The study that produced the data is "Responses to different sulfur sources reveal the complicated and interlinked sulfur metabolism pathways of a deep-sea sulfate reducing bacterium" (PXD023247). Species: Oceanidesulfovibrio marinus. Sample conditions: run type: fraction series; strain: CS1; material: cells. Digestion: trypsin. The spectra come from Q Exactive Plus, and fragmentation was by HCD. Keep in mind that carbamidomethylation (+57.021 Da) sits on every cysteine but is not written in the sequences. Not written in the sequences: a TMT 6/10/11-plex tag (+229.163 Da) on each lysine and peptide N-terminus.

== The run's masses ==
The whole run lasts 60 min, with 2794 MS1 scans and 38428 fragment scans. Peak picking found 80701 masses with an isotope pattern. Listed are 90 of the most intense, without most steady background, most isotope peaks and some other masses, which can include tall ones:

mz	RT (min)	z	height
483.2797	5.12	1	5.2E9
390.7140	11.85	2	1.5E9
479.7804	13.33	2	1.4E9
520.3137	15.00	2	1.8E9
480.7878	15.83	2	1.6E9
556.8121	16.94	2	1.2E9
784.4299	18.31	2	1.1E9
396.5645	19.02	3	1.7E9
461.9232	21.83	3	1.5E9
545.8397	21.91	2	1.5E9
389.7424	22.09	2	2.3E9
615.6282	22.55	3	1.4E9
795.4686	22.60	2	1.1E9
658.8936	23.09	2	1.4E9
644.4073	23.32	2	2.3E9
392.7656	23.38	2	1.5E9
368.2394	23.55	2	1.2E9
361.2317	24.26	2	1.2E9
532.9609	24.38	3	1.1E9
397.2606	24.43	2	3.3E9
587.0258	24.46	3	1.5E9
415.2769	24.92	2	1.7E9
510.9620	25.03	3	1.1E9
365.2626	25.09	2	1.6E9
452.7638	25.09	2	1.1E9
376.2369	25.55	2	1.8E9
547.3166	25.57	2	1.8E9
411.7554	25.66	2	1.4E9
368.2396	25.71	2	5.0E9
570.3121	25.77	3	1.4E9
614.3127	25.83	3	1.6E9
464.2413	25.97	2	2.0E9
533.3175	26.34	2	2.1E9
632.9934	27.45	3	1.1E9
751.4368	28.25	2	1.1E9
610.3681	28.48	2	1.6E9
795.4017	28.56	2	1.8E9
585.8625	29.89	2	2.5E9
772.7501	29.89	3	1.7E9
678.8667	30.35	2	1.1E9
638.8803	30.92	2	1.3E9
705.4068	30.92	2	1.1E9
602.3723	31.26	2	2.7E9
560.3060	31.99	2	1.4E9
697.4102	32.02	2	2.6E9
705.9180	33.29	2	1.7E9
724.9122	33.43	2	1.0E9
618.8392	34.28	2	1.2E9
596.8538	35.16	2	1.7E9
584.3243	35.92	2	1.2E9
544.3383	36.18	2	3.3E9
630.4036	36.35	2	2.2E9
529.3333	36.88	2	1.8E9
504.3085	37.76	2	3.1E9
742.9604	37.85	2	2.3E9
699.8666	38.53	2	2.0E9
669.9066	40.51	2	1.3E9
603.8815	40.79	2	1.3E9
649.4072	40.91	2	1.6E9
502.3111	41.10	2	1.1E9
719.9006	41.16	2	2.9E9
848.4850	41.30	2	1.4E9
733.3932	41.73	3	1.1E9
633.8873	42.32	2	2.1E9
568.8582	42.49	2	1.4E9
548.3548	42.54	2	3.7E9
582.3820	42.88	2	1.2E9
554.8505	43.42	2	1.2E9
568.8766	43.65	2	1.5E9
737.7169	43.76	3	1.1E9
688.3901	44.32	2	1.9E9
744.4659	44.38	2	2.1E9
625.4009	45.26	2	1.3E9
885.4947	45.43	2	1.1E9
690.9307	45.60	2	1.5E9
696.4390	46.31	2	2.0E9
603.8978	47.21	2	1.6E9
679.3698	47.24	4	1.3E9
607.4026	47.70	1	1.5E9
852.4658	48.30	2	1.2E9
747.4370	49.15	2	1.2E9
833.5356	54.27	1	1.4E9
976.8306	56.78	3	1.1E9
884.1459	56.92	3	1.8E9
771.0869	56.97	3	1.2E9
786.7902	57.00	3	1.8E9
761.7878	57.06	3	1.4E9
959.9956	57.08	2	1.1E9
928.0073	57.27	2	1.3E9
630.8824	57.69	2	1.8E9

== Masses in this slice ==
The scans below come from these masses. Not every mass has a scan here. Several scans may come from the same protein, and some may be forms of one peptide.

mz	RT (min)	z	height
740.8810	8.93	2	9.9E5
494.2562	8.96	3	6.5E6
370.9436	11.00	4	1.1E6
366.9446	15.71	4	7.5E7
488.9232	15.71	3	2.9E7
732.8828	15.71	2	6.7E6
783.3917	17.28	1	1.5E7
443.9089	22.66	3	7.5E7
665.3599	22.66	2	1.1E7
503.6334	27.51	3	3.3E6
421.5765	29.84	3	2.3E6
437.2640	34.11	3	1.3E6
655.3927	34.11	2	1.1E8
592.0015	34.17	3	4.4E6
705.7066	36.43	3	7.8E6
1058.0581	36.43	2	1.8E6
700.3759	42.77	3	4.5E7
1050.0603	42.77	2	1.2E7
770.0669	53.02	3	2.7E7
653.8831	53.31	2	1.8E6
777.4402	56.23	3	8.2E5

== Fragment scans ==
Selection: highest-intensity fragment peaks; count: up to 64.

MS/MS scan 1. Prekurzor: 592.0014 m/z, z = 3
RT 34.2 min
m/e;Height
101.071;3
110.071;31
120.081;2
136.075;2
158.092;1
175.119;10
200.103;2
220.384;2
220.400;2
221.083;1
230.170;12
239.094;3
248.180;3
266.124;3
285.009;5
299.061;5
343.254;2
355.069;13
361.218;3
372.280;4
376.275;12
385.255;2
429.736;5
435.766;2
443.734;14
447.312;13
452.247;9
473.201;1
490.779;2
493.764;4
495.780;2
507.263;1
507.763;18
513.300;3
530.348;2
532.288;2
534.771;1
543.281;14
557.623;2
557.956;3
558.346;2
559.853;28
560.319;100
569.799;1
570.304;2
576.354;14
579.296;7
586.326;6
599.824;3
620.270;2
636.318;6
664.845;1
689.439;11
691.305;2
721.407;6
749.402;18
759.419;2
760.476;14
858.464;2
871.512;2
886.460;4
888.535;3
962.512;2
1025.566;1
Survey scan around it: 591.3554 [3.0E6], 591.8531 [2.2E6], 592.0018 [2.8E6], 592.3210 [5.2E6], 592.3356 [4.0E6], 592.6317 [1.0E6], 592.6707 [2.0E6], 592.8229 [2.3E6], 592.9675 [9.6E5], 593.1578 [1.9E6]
Plausible peptides:
* FSDGLHQALEAK (prob. 99%)
Source protein: Protein translocase subunit SecA (secA, A0A6P1ZP92)
Annotation: y(1) 376.275; y(2) 447.312; y(3) 576.354; y(4) 689.439; y(5) 760.476; y(6) 888.535; y(7)^2 513.300; b(3) 579.296; b(4) 636.318; b(5) 749.402; b(6) 886.460; b(6)^2 443.734; b(7)^2 507.763; b(8)^2 543.281; b(9)^2 599.824; y(3)-18 558.346; y(6)-17 871.512; y(6)-18^2 435.766; b(8)-17^2 534.771; a(5) 721.407; a(6) 858.464; precursor-17^3 586.326; internal QA 200.103; internal HQ 266.124; imm. Q 101.071; imm. H 110.071; imm. F 120.081; intact tag 230.170

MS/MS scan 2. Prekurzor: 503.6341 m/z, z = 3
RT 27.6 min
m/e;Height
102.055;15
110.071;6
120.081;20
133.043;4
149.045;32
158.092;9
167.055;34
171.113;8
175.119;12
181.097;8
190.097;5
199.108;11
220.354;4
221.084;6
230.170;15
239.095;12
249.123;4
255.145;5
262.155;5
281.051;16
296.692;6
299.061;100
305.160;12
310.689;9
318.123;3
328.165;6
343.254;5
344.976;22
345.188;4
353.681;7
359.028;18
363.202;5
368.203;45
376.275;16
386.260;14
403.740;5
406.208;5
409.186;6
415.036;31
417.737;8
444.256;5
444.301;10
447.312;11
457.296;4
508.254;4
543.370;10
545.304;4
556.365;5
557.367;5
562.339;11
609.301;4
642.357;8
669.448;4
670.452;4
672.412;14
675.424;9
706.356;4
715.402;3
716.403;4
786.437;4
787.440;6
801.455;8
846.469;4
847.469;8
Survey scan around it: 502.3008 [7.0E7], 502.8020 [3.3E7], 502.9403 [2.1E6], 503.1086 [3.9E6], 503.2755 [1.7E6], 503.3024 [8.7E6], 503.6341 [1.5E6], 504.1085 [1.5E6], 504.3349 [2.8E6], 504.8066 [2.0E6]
Plausible peptides:
* GVPHDVLN[+0.9840]AK (prob. 99%)
Source protein: Protein translocase subunit SecA (secA, A0A6P1ZP92)
Annotation: y(1) 376.275; y(2) 447.312; y(3) 562.339; y(4) 675.424; b(2) 386.260; b(4)^2 310.689; b(5)^2 368.203; b(6)^2 417.737; imm. H 110.071; intact tag 230.170

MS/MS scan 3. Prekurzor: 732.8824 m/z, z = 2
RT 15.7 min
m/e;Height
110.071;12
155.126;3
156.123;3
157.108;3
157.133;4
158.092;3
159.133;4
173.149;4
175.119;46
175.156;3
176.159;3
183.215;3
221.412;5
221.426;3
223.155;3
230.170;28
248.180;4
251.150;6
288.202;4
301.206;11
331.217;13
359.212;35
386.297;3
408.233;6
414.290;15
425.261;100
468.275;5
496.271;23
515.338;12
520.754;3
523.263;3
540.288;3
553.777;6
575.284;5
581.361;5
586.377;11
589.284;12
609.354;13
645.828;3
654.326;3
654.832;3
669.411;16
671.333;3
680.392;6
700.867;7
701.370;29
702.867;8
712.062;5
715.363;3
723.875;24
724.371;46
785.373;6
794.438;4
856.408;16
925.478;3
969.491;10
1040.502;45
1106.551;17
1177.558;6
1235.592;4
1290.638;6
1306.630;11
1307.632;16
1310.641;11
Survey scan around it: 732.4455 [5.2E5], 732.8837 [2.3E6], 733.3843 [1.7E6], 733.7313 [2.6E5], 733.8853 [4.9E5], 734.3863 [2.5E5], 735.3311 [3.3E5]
Plausible peptides:
* EHLANMDHLR (prob. 99%)
Source protein: Protein translocase subunit SecA (secA, A0A6P1ZP92)
Annotation: y(1) 175.119; y(2) 288.202; y(3) 425.261; y(4) 540.288; y(5) 671.333; y(6) 785.373; y(7) 856.408; y(8) 969.491; y(9) 1106.551; y(9)^2 553.777; b(1) 359.212; b(2) 496.271; b(3) 609.354; b(4) 680.392; b(5) 794.438; b(6) 925.478; b(7) 1040.502; b(7)^2 520.754; b(8) 1177.558; b(8)^2 589.284; b(9) 1290.638; b(9)^2 645.828; y(1)-18 157.108; y(1)-17 158.092; y(3)-17 408.233; y(4)-17 523.263; a(1) 331.217; a(2) 468.275; a(3) 581.361; precursor-18^2 723.875; precursor-17^2 724.371; internal HL-28 223.155; internal HL 251.150; imm. H 110.071; intact tag 230.170

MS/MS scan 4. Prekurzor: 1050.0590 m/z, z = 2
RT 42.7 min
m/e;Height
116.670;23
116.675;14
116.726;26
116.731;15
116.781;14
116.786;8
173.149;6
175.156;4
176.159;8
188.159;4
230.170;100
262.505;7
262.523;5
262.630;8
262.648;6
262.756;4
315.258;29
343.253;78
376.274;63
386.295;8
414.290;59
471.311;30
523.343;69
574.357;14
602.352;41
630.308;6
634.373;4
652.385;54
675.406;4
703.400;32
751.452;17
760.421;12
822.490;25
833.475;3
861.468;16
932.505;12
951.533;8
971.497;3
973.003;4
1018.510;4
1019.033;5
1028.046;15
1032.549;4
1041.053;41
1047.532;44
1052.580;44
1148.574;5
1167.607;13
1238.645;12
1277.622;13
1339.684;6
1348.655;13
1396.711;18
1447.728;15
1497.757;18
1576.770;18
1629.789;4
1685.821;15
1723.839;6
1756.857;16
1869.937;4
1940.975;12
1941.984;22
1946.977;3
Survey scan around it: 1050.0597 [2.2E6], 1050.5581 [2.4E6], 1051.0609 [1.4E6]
Plausible peptides:
* LAGMTGTADTEAVEFK (prob. 99%)
Source protein: Protein translocase subunit SecA (secA, A0A6P1ZP92)
Annotation: y(1) 376.274; y(2) 523.343; y(3) 652.385; y(4) 751.452; y(5) 822.490; y(6) 951.533; y(7) 1052.580; y(8) 1167.607; y(9) 1238.645; y(10) 1339.684; y(11) 1396.711; y(12) 1497.757; y(14) 1685.821; y(15) 1756.857; b(1) 343.253; b(2) 414.290; b(3) 471.311; b(4) 602.352; b(5) 703.400; b(6) 760.421; b(7) 861.468; b(8) 932.505; b(9) 1047.532; b(10) 1148.574; b(11) 1277.622; b(12) 1348.655; b(13) 1447.728; b(14) 1576.770; b(15) 1723.839; y(3)-18 634.373; a(1) 315.258; a(2) 386.295; a(4) 574.357; a(5) 675.406; a(7) 833.475; precursor-18^2 1041.053; intact tag 230.170

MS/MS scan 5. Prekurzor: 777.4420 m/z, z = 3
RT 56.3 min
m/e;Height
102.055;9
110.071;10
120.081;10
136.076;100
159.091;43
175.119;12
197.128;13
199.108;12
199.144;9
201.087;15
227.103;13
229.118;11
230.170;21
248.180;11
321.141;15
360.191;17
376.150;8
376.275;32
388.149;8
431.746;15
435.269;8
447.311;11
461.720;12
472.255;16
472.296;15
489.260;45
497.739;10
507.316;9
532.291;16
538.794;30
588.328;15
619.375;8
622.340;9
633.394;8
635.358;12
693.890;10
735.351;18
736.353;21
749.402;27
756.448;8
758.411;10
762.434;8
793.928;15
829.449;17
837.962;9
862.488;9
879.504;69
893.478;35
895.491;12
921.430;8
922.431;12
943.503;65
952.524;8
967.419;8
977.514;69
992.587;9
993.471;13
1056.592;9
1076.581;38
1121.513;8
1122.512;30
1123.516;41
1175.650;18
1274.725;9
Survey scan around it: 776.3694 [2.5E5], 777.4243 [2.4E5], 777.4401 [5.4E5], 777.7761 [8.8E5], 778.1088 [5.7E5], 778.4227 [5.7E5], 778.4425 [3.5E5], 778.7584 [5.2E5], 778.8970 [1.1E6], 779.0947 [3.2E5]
Plausible peptides:
* EIYNLDVVVIPTNVPM[+15.9949]IR (prob. 99%)
Source protein: Protein translocase subunit SecA (secA, A0A6P1ZP92)
Annotation: y(1) 175.119; y(4) 532.291; y(8) 943.503; y(8)^2 472.255; y(9) 1056.592; b(2) 472.296; b(3) 635.358; b(4) 749.402; b(5) 862.488; b(6) 977.514; b(7) 1076.581; b(8) 1175.650; b(9) 1274.725; y(8)-64 879.504; y(9)-64 992.587; imm. E 102.055; imm. Y 136.076; intact tag 230.170

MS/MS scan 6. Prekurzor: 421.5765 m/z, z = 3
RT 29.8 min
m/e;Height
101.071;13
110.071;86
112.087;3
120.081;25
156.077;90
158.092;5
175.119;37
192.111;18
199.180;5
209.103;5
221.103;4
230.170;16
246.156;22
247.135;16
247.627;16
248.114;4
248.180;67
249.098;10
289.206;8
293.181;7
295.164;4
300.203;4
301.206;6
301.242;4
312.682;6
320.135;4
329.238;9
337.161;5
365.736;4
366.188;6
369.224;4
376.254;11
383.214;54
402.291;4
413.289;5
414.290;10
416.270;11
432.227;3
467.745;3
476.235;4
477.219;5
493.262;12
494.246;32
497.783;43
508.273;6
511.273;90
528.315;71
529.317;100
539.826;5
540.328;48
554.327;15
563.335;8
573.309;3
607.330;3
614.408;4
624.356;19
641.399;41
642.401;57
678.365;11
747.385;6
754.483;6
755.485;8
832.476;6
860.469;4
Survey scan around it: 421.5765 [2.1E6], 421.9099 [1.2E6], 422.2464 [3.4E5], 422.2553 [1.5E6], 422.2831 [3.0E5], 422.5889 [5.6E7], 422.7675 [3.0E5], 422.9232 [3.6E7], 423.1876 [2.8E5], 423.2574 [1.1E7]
Plausible peptides:
* VTIATNMAGR (prob. 35%)
* something unlisted (prob. 65%)
Source protein: Protein translocase subunit SecA (secA, A0A6P1ZP92), if the peptide is right
Annotation: y(1) 175.119; y(9)^2 467.745; b(1) 329.238; b(4) 614.408; y(1)-17 158.092; y(4)-17^2 209.103; a(1) 301.242; a(2) 402.291; imm. R-17 112.087; intact tag 230.170

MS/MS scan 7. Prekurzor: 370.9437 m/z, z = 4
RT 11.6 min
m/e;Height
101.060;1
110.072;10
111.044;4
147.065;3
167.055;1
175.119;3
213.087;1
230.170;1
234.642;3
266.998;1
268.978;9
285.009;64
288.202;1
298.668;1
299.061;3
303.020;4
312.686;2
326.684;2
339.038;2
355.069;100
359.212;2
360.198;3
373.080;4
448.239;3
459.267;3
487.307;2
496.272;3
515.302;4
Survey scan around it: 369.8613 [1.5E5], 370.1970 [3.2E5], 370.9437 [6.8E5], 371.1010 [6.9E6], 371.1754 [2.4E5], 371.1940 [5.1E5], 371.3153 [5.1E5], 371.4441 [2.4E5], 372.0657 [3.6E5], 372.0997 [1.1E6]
Against scan 3, the neutral mass is about 16.00 Da heavier. Shared peaks include that scan's b(1), b(2), y(1) and y(2).
Plausible peptides:
* EHLANM[+15.9949]DHLR (prob. 90%)
Source protein: Protein translocase subunit SecA (secA, A0A6P1ZP92)
Annotation: y(1) 175.119; y(2) 288.202; b(1) 359.212; b(2) 496.272; imm. H 110.072; intact tag 230.170

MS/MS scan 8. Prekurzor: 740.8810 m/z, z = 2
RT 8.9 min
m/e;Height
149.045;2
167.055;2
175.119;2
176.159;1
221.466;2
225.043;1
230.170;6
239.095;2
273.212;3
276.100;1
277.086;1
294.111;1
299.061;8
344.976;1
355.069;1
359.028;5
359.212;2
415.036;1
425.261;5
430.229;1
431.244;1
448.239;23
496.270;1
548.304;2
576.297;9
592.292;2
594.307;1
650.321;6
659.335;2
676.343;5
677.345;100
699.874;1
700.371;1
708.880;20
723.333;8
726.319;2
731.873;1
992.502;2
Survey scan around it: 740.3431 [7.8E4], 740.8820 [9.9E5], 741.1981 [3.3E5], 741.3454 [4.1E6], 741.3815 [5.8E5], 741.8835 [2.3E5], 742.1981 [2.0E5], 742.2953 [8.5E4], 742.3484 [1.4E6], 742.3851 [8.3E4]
Same neutral mass as scan 7, in a different charge state, but 3 min earlier. The peaks in common include that scan's b(1), b(2) and y(1).
Plausible peptides:
* EHLANM[+15.9949]DHLR (prob. 90%)
Source protein: Protein translocase subunit SecA (secA, A0A6P1ZP92)
Annotation: y(1) 175.119; y(3) 425.261; b(1) 359.212; b(2) 496.270; b(7)-64 992.502; precursor-64^2 708.880; precursor-18^2 731.873; intact tag 230.170

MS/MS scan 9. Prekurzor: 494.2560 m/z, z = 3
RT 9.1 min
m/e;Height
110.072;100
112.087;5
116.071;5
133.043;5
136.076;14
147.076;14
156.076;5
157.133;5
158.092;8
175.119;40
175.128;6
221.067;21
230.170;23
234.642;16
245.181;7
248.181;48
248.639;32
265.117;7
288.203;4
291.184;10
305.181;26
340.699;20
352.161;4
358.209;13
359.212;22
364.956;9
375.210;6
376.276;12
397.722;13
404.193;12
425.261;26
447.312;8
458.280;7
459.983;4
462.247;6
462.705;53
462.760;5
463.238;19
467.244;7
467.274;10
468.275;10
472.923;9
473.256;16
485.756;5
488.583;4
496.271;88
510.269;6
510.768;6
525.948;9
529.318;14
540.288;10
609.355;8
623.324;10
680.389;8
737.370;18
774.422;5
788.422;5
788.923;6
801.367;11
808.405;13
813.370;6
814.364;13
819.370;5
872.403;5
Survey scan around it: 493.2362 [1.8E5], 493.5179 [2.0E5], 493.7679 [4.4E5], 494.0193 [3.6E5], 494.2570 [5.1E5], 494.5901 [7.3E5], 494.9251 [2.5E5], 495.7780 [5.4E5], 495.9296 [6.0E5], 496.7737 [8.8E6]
Same neutral mass as scan 7, in a different charge state, but 3 min earlier. Recurring here: that scan's b(1), b(2), y(1) and y(2).
Plausible peptides:
* EHLANM[+15.9949]DHLR (prob. 99%)
Source protein: Protein translocase subunit SecA (secA, A0A6P1ZP92)
Annotation: y(1) 175.119; y(2) 288.203; y(3) 425.261; y(4) 540.288; y(6) 801.367; y(7) 872.403; b(1) 359.212; b(2) 496.271; b(2)^2 248.639; b(3) 609.355; b(3)^2 305.181; b(4) 680.389; b(4)^2 340.699; b(5)^2 397.722; y(1)-17 158.092; y(5)-64 623.324; y(6)-64 737.370; y(7)-64 808.405; a(2) 468.275; precursor-64^3 472.923; precursor-17^3 488.583; imm. H 110.072; imm. R-17 112.087; intact tag 230.170

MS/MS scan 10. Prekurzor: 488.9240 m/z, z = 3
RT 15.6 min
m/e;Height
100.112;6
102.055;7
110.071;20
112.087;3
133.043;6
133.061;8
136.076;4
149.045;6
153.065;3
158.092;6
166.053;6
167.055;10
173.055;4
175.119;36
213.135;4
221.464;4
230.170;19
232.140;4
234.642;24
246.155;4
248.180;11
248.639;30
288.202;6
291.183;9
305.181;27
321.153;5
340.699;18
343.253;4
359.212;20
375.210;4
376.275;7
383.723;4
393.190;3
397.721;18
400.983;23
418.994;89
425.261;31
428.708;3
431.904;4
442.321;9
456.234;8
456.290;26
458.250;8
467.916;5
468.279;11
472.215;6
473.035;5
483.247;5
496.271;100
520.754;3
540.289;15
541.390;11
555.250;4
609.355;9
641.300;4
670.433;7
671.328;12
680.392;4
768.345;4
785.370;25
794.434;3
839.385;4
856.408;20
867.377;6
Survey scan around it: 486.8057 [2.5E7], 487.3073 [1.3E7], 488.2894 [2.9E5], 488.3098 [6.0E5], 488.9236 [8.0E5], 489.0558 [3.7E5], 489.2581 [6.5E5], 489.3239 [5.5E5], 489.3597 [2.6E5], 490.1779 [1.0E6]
Same neutral mass as scan 3, at another charge and at about the same time. Recurring here: that scan's b(7)^2, y(1), y(2), y(3), y(4), y(5), y(6) and y(7).
Plausible peptides:
* EHLANMDHLR (prob. 99%)
Source protein: Protein translocase subunit SecA (secA, A0A6P1ZP92)
Annotation: y(1) 175.119; y(2) 288.202; y(3) 425.261; y(3)^2 213.135; y(4) 540.289; y(5) 671.328; y(6) 785.370; y(6)^2 393.190; y(7) 856.408; y(7)^2 428.708; b(1) 359.212; b(2) 496.271; b(2)^2 248.639; b(3) 609.355; b(3)^2 305.181; b(4) 680.392; b(4)^2 340.699; b(5) 794.434; b(5)^2 397.721; b(7)^2 520.754; y(1)-17 158.092; y(6)-17 768.345; y(7)-17 839.385; a(2) 468.279; precursor-17^3 483.247; imm. E 102.055; imm. H 110.071; imm. R-17 112.087; intact tag 230.170

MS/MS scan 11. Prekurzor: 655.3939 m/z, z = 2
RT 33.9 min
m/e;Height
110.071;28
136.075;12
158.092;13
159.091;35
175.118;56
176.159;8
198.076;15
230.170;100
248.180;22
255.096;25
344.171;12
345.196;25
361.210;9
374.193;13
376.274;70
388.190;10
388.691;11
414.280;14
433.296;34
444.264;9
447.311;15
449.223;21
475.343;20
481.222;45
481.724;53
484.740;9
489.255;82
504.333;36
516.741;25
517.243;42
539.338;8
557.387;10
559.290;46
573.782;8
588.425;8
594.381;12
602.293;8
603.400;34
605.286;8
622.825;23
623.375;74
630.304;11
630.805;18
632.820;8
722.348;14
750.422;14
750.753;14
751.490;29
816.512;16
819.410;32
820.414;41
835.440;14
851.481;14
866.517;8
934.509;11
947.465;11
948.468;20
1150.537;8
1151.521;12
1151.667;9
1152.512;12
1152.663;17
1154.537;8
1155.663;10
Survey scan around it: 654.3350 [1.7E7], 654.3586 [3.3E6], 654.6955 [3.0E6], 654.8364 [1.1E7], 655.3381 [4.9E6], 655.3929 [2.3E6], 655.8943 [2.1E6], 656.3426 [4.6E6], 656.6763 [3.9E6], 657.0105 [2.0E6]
Plausible peptides:
* DVDYIVK (prob. 99%)
Source protein: Protein translocase subunit SecA (secA, A0A6P1ZP92)
Annotation: y(1) 376.274; y(2) 475.343; y(3) 588.425; y(4) 751.490; y(5) 866.517; b(1) 345.196; b(2) 444.264; b(3) 559.290; b(4) 722.348; b(5) 835.440; b(6) 934.509; imm. Y 136.075; intact tag 230.170

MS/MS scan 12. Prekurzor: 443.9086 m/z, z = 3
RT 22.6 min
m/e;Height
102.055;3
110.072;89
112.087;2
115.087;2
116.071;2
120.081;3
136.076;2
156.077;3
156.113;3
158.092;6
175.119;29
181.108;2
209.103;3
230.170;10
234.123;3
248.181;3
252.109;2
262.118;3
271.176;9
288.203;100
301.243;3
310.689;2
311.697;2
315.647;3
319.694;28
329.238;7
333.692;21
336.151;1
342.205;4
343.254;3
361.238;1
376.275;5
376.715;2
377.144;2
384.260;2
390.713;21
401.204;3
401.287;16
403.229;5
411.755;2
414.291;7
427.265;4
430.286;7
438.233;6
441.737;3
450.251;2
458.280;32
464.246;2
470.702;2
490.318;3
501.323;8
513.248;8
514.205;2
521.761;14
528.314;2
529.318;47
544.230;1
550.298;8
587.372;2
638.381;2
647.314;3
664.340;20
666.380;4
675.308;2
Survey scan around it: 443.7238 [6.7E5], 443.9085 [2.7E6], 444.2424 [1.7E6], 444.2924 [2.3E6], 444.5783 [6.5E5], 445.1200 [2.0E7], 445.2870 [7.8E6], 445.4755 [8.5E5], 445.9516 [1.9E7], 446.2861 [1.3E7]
Plausible peptides:
* VEAHNFDIR (prob. 99%)
Source protein: Protein translocase subunit SecA (secA, A0A6P1ZP92)
Annotation: y(1) 175.119; y(2) 288.203; y(3) 403.229; y(4) 550.298; y(5) 664.340; y(6)^2 401.204; b(1) 329.238; b(2) 458.280; b(3) 529.318; b(4) 666.380; b(4)^2 333.692; b(5)^2 390.713; b(6)^2 464.246; b(7)^2 521.761; y(1)-17 158.092; y(2)-17 271.176; y(5)-17 647.314; b(7)-17^2 513.248; a(1) 301.243; a(2) 430.286; a(3) 501.323; a(4) 638.381; precursor-17^3 438.233; internal AH-28 181.108; internal AH 209.103; internal NF-28 234.123; internal HN 252.109; internal NF 262.118; internal NFD 377.144; internal HNFD 514.205; imm. E 102.055; imm. H 110.072; imm. R-17 112.087; imm. F 120.081; intact tag 230.170

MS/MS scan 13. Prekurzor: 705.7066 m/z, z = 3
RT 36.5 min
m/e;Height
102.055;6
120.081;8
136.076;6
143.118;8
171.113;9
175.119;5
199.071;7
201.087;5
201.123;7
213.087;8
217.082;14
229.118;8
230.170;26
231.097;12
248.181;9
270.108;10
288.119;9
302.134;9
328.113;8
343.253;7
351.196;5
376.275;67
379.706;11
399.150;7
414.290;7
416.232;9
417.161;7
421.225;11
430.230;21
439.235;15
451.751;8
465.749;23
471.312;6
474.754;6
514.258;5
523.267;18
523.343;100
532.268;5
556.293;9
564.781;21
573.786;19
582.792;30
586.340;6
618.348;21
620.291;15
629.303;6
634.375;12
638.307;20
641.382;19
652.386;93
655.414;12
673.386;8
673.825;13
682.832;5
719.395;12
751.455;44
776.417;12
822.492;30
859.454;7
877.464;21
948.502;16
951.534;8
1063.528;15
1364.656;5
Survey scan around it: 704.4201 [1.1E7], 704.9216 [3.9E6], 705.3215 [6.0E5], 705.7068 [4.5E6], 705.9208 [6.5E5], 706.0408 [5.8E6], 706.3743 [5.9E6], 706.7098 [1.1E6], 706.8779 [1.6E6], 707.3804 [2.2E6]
Compared with scan 4, this peptide measures about 15.99 Da heavier. The peaks in common include that scan's b(2), b(3), y(1), y(2), y(3), y(4), y(5) and y(6). Shifted by that mass: scan 4's b(4) to 618.348, b(5) to 719.395, b(6) to 776.417, b(7) to 877.464, b(8) to 948.502.
Plausible peptides:
* LAGM[+15.9949]TGTADTEAVEFK (prob. 99%)
Source protein: Protein translocase subunit SecA (secA, A0A6P1ZP92)
Annotation: y(1) 376.275; y(2) 523.343; y(3) 652.386; y(4) 751.455; y(5) 822.492; y(6) 951.534; b(1) 343.253; b(2) 414.290; b(3) 471.312; b(4) 618.348; b(5) 719.395; b(6) 776.417; b(7) 877.464; b(8) 948.502; b(9) 1063.528; b(12) 1364.656; y(3)-18 634.375; b(7)-18 859.454; internal AV-28 143.118; internal AV 171.113; internal DT-18 199.071; internal EA 201.087; internal VE-28 201.123; internal TE-18 213.087; internal DT 217.082; internal VE 229.118; internal TE 231.097; internal TAD-18 270.108; internal TAD 288.119; internal TEA 302.134; internal ADTE 417.161; imm. E 102.055; imm. F 120.081; intact tag 230.170

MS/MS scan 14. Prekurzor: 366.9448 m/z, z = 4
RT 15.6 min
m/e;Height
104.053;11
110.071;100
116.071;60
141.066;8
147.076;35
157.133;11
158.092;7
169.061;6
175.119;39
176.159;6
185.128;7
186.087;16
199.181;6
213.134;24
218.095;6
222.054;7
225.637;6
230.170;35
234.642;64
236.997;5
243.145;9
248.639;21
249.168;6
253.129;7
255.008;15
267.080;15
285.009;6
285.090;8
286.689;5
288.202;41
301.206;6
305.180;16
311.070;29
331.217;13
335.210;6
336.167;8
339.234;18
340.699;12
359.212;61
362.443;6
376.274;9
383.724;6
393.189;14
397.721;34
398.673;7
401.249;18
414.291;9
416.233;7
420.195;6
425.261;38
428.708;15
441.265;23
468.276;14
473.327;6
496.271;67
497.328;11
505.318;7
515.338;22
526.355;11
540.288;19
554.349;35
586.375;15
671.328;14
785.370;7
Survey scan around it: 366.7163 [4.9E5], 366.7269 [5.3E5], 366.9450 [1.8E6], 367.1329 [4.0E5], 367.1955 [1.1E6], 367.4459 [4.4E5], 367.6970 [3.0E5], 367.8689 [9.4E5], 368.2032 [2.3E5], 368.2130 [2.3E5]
Same neutral mass as scan 10, in a different charge state and at about the same time. The peaks in common include that scan's y(2), y(3), y(3)^2, y(4), y(5), y(6), y(6)^2 and y(7)^2.
Plausible peptides:
* EHLANMDHLR (prob. 99%)
Source protein: Protein translocase subunit SecA (secA, A0A6P1ZP92)
Annotation: y(1) 175.119; y(2) 288.202; y(3) 425.261; y(3)^2 213.134; y(4) 540.288; y(5) 671.328; y(5)^2 336.167; y(6) 785.370; y(6)^2 393.189; y(7)^2 428.708; b(1) 359.212; b(2) 496.271; b(2)^2 248.639; b(3)^2 305.180; b(4)^2 340.699; b(5)^2 397.721; y(1)-17 158.092; y(7)-17^2 420.195; a(1) 331.217; a(2) 468.276; precursor-18^4 362.443; internal LA-28 157.133; internal LA 185.128; internal AN 186.087; imm. M 104.053; imm. H 110.071; intact tag 230.170

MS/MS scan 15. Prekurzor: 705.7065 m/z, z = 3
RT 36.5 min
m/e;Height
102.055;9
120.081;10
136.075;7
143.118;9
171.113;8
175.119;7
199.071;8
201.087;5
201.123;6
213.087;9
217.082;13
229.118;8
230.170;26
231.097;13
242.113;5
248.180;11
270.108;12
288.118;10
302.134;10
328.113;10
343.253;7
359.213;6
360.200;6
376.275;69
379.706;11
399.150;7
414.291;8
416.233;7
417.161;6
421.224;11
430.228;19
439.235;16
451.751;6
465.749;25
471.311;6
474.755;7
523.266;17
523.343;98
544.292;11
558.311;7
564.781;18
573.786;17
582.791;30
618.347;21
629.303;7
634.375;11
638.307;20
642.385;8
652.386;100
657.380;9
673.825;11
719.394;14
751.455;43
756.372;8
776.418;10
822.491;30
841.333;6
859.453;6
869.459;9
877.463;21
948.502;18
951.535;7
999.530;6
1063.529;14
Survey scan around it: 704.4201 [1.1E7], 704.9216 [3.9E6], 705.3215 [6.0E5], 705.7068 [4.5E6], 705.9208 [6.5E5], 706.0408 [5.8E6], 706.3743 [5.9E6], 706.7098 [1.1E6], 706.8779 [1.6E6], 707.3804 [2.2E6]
The same precursor as scan 13 and at about the same time. The peaks in common include scan 13's b(8), b(9), y(1), y(2), y(3), y(4), y(5) and y(6).
Plausible peptides:
* LAGM[+15.9949]TGTADTEAVEFK (prob. 99%)
Source protein: Protein translocase subunit SecA (secA, A0A6P1ZP92)
Annotation: y(1) 376.275; y(2) 523.343; y(3) 652.386; y(4) 751.455; y(5) 822.491; y(6) 951.535; b(1) 343.253; b(2) 414.291; b(3) 471.311; b(4) 618.347; b(5) 719.394; b(6) 776.418; b(7) 877.463; b(8) 948.502; b(9) 1063.529; y(3)-18 634.375; b(7)-18 859.453; b(9)-64 999.530; internal AV-28 143.118; internal AV 171.113; internal DT-18 199.071; internal EA 201.087; internal VE-28 201.123; internal TE-18 213.087; internal DT 217.082; internal VE 229.118; internal TE 231.097; internal TAD-18 270.108; internal TAD 288.118; internal TEA 302.134; internal ADTE 417.161; imm. E 102.055; imm. F 120.081; intact tag 230.170

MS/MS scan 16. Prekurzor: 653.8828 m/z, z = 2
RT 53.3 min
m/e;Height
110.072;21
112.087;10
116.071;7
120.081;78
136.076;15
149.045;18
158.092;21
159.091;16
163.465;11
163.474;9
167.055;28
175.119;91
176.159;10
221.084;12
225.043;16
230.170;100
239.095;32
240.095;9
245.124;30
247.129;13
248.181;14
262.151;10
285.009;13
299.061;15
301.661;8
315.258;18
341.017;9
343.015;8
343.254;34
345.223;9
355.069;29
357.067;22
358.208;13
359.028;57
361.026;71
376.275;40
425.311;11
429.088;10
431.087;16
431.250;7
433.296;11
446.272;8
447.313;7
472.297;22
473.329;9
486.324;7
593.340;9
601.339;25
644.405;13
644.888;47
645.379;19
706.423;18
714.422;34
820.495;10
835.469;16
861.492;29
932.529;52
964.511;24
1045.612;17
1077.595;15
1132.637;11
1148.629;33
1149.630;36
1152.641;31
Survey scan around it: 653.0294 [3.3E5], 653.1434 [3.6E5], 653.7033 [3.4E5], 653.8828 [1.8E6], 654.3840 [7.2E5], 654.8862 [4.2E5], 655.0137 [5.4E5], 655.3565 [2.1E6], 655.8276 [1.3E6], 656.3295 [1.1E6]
Plausible peptides:
* LEELFALSR (prob. 99%)
Source protein: Protein translocase subunit SecA (secA, A0A6P1ZP92)
Annotation: y(1) 175.119; y(2) 262.151; y(4) 446.272; y(5) 593.340; y(6) 706.423; y(7) 835.469; y(8) 964.511; b(1) 343.254; b(2) 472.297; b(3) 601.339; b(4) 714.422; b(5) 861.492; b(6) 932.529; b(7) 1045.612; b(8) 1132.637; y(1)-17 158.092; y(2)-17 245.124; y(3)-17 358.208; a(1) 315.258; imm. R-17 112.087; imm. F 120.081; intact tag 230.170

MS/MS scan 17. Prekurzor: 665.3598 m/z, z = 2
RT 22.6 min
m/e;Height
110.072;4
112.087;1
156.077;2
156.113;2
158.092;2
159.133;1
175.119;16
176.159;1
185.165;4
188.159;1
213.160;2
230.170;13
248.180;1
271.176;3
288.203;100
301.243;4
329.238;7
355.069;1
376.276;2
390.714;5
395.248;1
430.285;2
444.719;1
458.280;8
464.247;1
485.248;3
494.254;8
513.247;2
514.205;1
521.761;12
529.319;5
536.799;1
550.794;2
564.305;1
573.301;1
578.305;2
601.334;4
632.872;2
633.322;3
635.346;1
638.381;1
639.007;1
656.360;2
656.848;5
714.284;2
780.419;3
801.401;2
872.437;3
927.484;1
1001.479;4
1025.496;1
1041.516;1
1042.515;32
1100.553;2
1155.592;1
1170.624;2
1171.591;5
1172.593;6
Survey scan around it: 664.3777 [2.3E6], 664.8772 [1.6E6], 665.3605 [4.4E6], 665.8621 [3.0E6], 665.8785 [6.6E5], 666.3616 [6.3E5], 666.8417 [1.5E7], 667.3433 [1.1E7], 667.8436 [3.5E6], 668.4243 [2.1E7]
Same neutral mass as scan 12, at another charge and at about the same time. Shared peaks include that scan's b(1), b(2), b(3), b(5)^2, b(6)^2, b(7)^2, y(1) and y(2).
Plausible peptides:
* VEAHNFDIR (prob. 99%)
Source protein: Protein translocase subunit SecA (secA, A0A6P1ZP92)
Annotation: y(1) 175.119; y(2) 288.203; y(6) 801.401; y(7) 872.437; y(8) 1001.479; b(1) 329.238; b(2) 458.280; b(3) 529.319; b(5) 780.419; b(5)^2 390.714; b(6) 927.484; b(6)^2 464.247; b(7) 1042.515; b(7)^2 521.761; b(8) 1155.592; b(8)^2 578.305; y(1)-17 158.092; y(2)-17 271.176; b(7)-17 1025.496; b(7)-17^2 513.247; a(1) 301.243; a(2) 430.285; precursor-17^2 656.848; internal HNFD 514.205; imm. H 110.072; imm. R-17 112.087; intact tag 230.170

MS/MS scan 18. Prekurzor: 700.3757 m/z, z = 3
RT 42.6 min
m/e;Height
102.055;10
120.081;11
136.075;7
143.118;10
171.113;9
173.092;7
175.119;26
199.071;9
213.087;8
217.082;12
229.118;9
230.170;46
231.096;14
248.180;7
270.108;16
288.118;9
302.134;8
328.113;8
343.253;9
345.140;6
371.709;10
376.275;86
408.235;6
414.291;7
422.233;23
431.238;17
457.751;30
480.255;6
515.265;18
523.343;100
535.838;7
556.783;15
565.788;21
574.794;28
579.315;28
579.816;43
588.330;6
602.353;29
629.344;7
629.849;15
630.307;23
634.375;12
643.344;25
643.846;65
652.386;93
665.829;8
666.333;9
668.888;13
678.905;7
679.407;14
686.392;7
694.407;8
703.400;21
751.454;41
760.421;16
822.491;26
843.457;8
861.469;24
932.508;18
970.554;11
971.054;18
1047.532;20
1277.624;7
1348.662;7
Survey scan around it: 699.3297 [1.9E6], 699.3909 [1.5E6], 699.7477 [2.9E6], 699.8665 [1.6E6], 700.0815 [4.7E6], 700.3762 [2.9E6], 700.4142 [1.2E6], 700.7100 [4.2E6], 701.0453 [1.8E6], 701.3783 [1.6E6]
Same neutral mass as scan 4, in a different charge state and at about the same time. Recurring here: that scan's b(9), b(11), b(12), y(1), y(2), y(3), y(4) and y(5).
Plausible peptides:
* LAGMTGTADTEAVEFK (prob. 99%)
Source protein: Protein translocase subunit SecA (secA, A0A6P1ZP92)
Annotation: y(1) 376.275; y(2) 523.343; y(3) 652.386; y(4) 751.454; y(5) 822.491; b(1) 343.253; b(2) 414.291; b(4) 602.353; b(5) 703.400; b(6) 760.421; b(7) 861.469; b(8) 932.508; b(9) 1047.532; b(11) 1277.624; b(12) 1348.662; y(3)-18 634.375; b(7)-18 843.457; internal AV-28 143.118; internal AV 171.113; internal TA 173.092; internal DT-18 199.071; internal TE-18 213.087; internal DT 217.082; internal VE 229.118; internal TE 231.096; internal TAD-18 270.108; internal TAD 288.118; internal TEA 302.134; internal GTAD 345.140; imm. E 102.055; imm. F 120.081; intact tag 230.170

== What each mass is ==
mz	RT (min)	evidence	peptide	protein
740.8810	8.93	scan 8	EHLANM[+15.9949]DHLR	secA
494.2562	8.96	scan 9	EHLANM[+15.9949]DHLR	secA
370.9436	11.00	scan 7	EHLANM[+15.9949]DHLR	secA
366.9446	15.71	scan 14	EHLANMDHLR	secA
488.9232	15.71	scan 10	EHLANMDHLR	secA
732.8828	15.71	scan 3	EHLANMDHLR	secA
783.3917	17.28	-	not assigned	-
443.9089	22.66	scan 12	VEAHNFDIR	secA
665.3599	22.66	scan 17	VEAHNFDIR	secA
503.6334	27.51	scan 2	GVPHDVLN[+0.9840]AK	secA
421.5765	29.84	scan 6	VTIATNMAGR (only a guess)	secA, if the peptide is right
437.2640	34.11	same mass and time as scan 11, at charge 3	DVDYIVK	secA
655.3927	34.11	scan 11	DVDYIVK	secA
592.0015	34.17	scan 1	FSDGLHQALEAK	secA
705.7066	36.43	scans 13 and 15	LAGM[+15.9949]TGTADTEAVEFK	secA
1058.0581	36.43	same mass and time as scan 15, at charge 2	LAGM[+15.9949]TGTADTEAVEFK	secA
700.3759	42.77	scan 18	LAGMTGTADTEAVEFK	secA
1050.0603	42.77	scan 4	LAGMTGTADTEAVEFK	secA
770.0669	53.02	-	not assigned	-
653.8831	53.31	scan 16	LEELFALSR	secA
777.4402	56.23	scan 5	EIYNLDVVVIPTNVPM[+15.9949]IR	secA

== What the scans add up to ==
- Scans 1, 2, 3, 4, 5, 7, 8, 9, 10, 11, 12, 13, 14, 15, 16, 17 and 18: 8 peptides of Protein translocase subunit SecA (secA, A0A6P1ZP92). These scans cover residues 305-311, 331-342, 369-402, 455-464, 587-595, 663-671 and 722-731 of its 839 residues. Scan 6 may belong here too.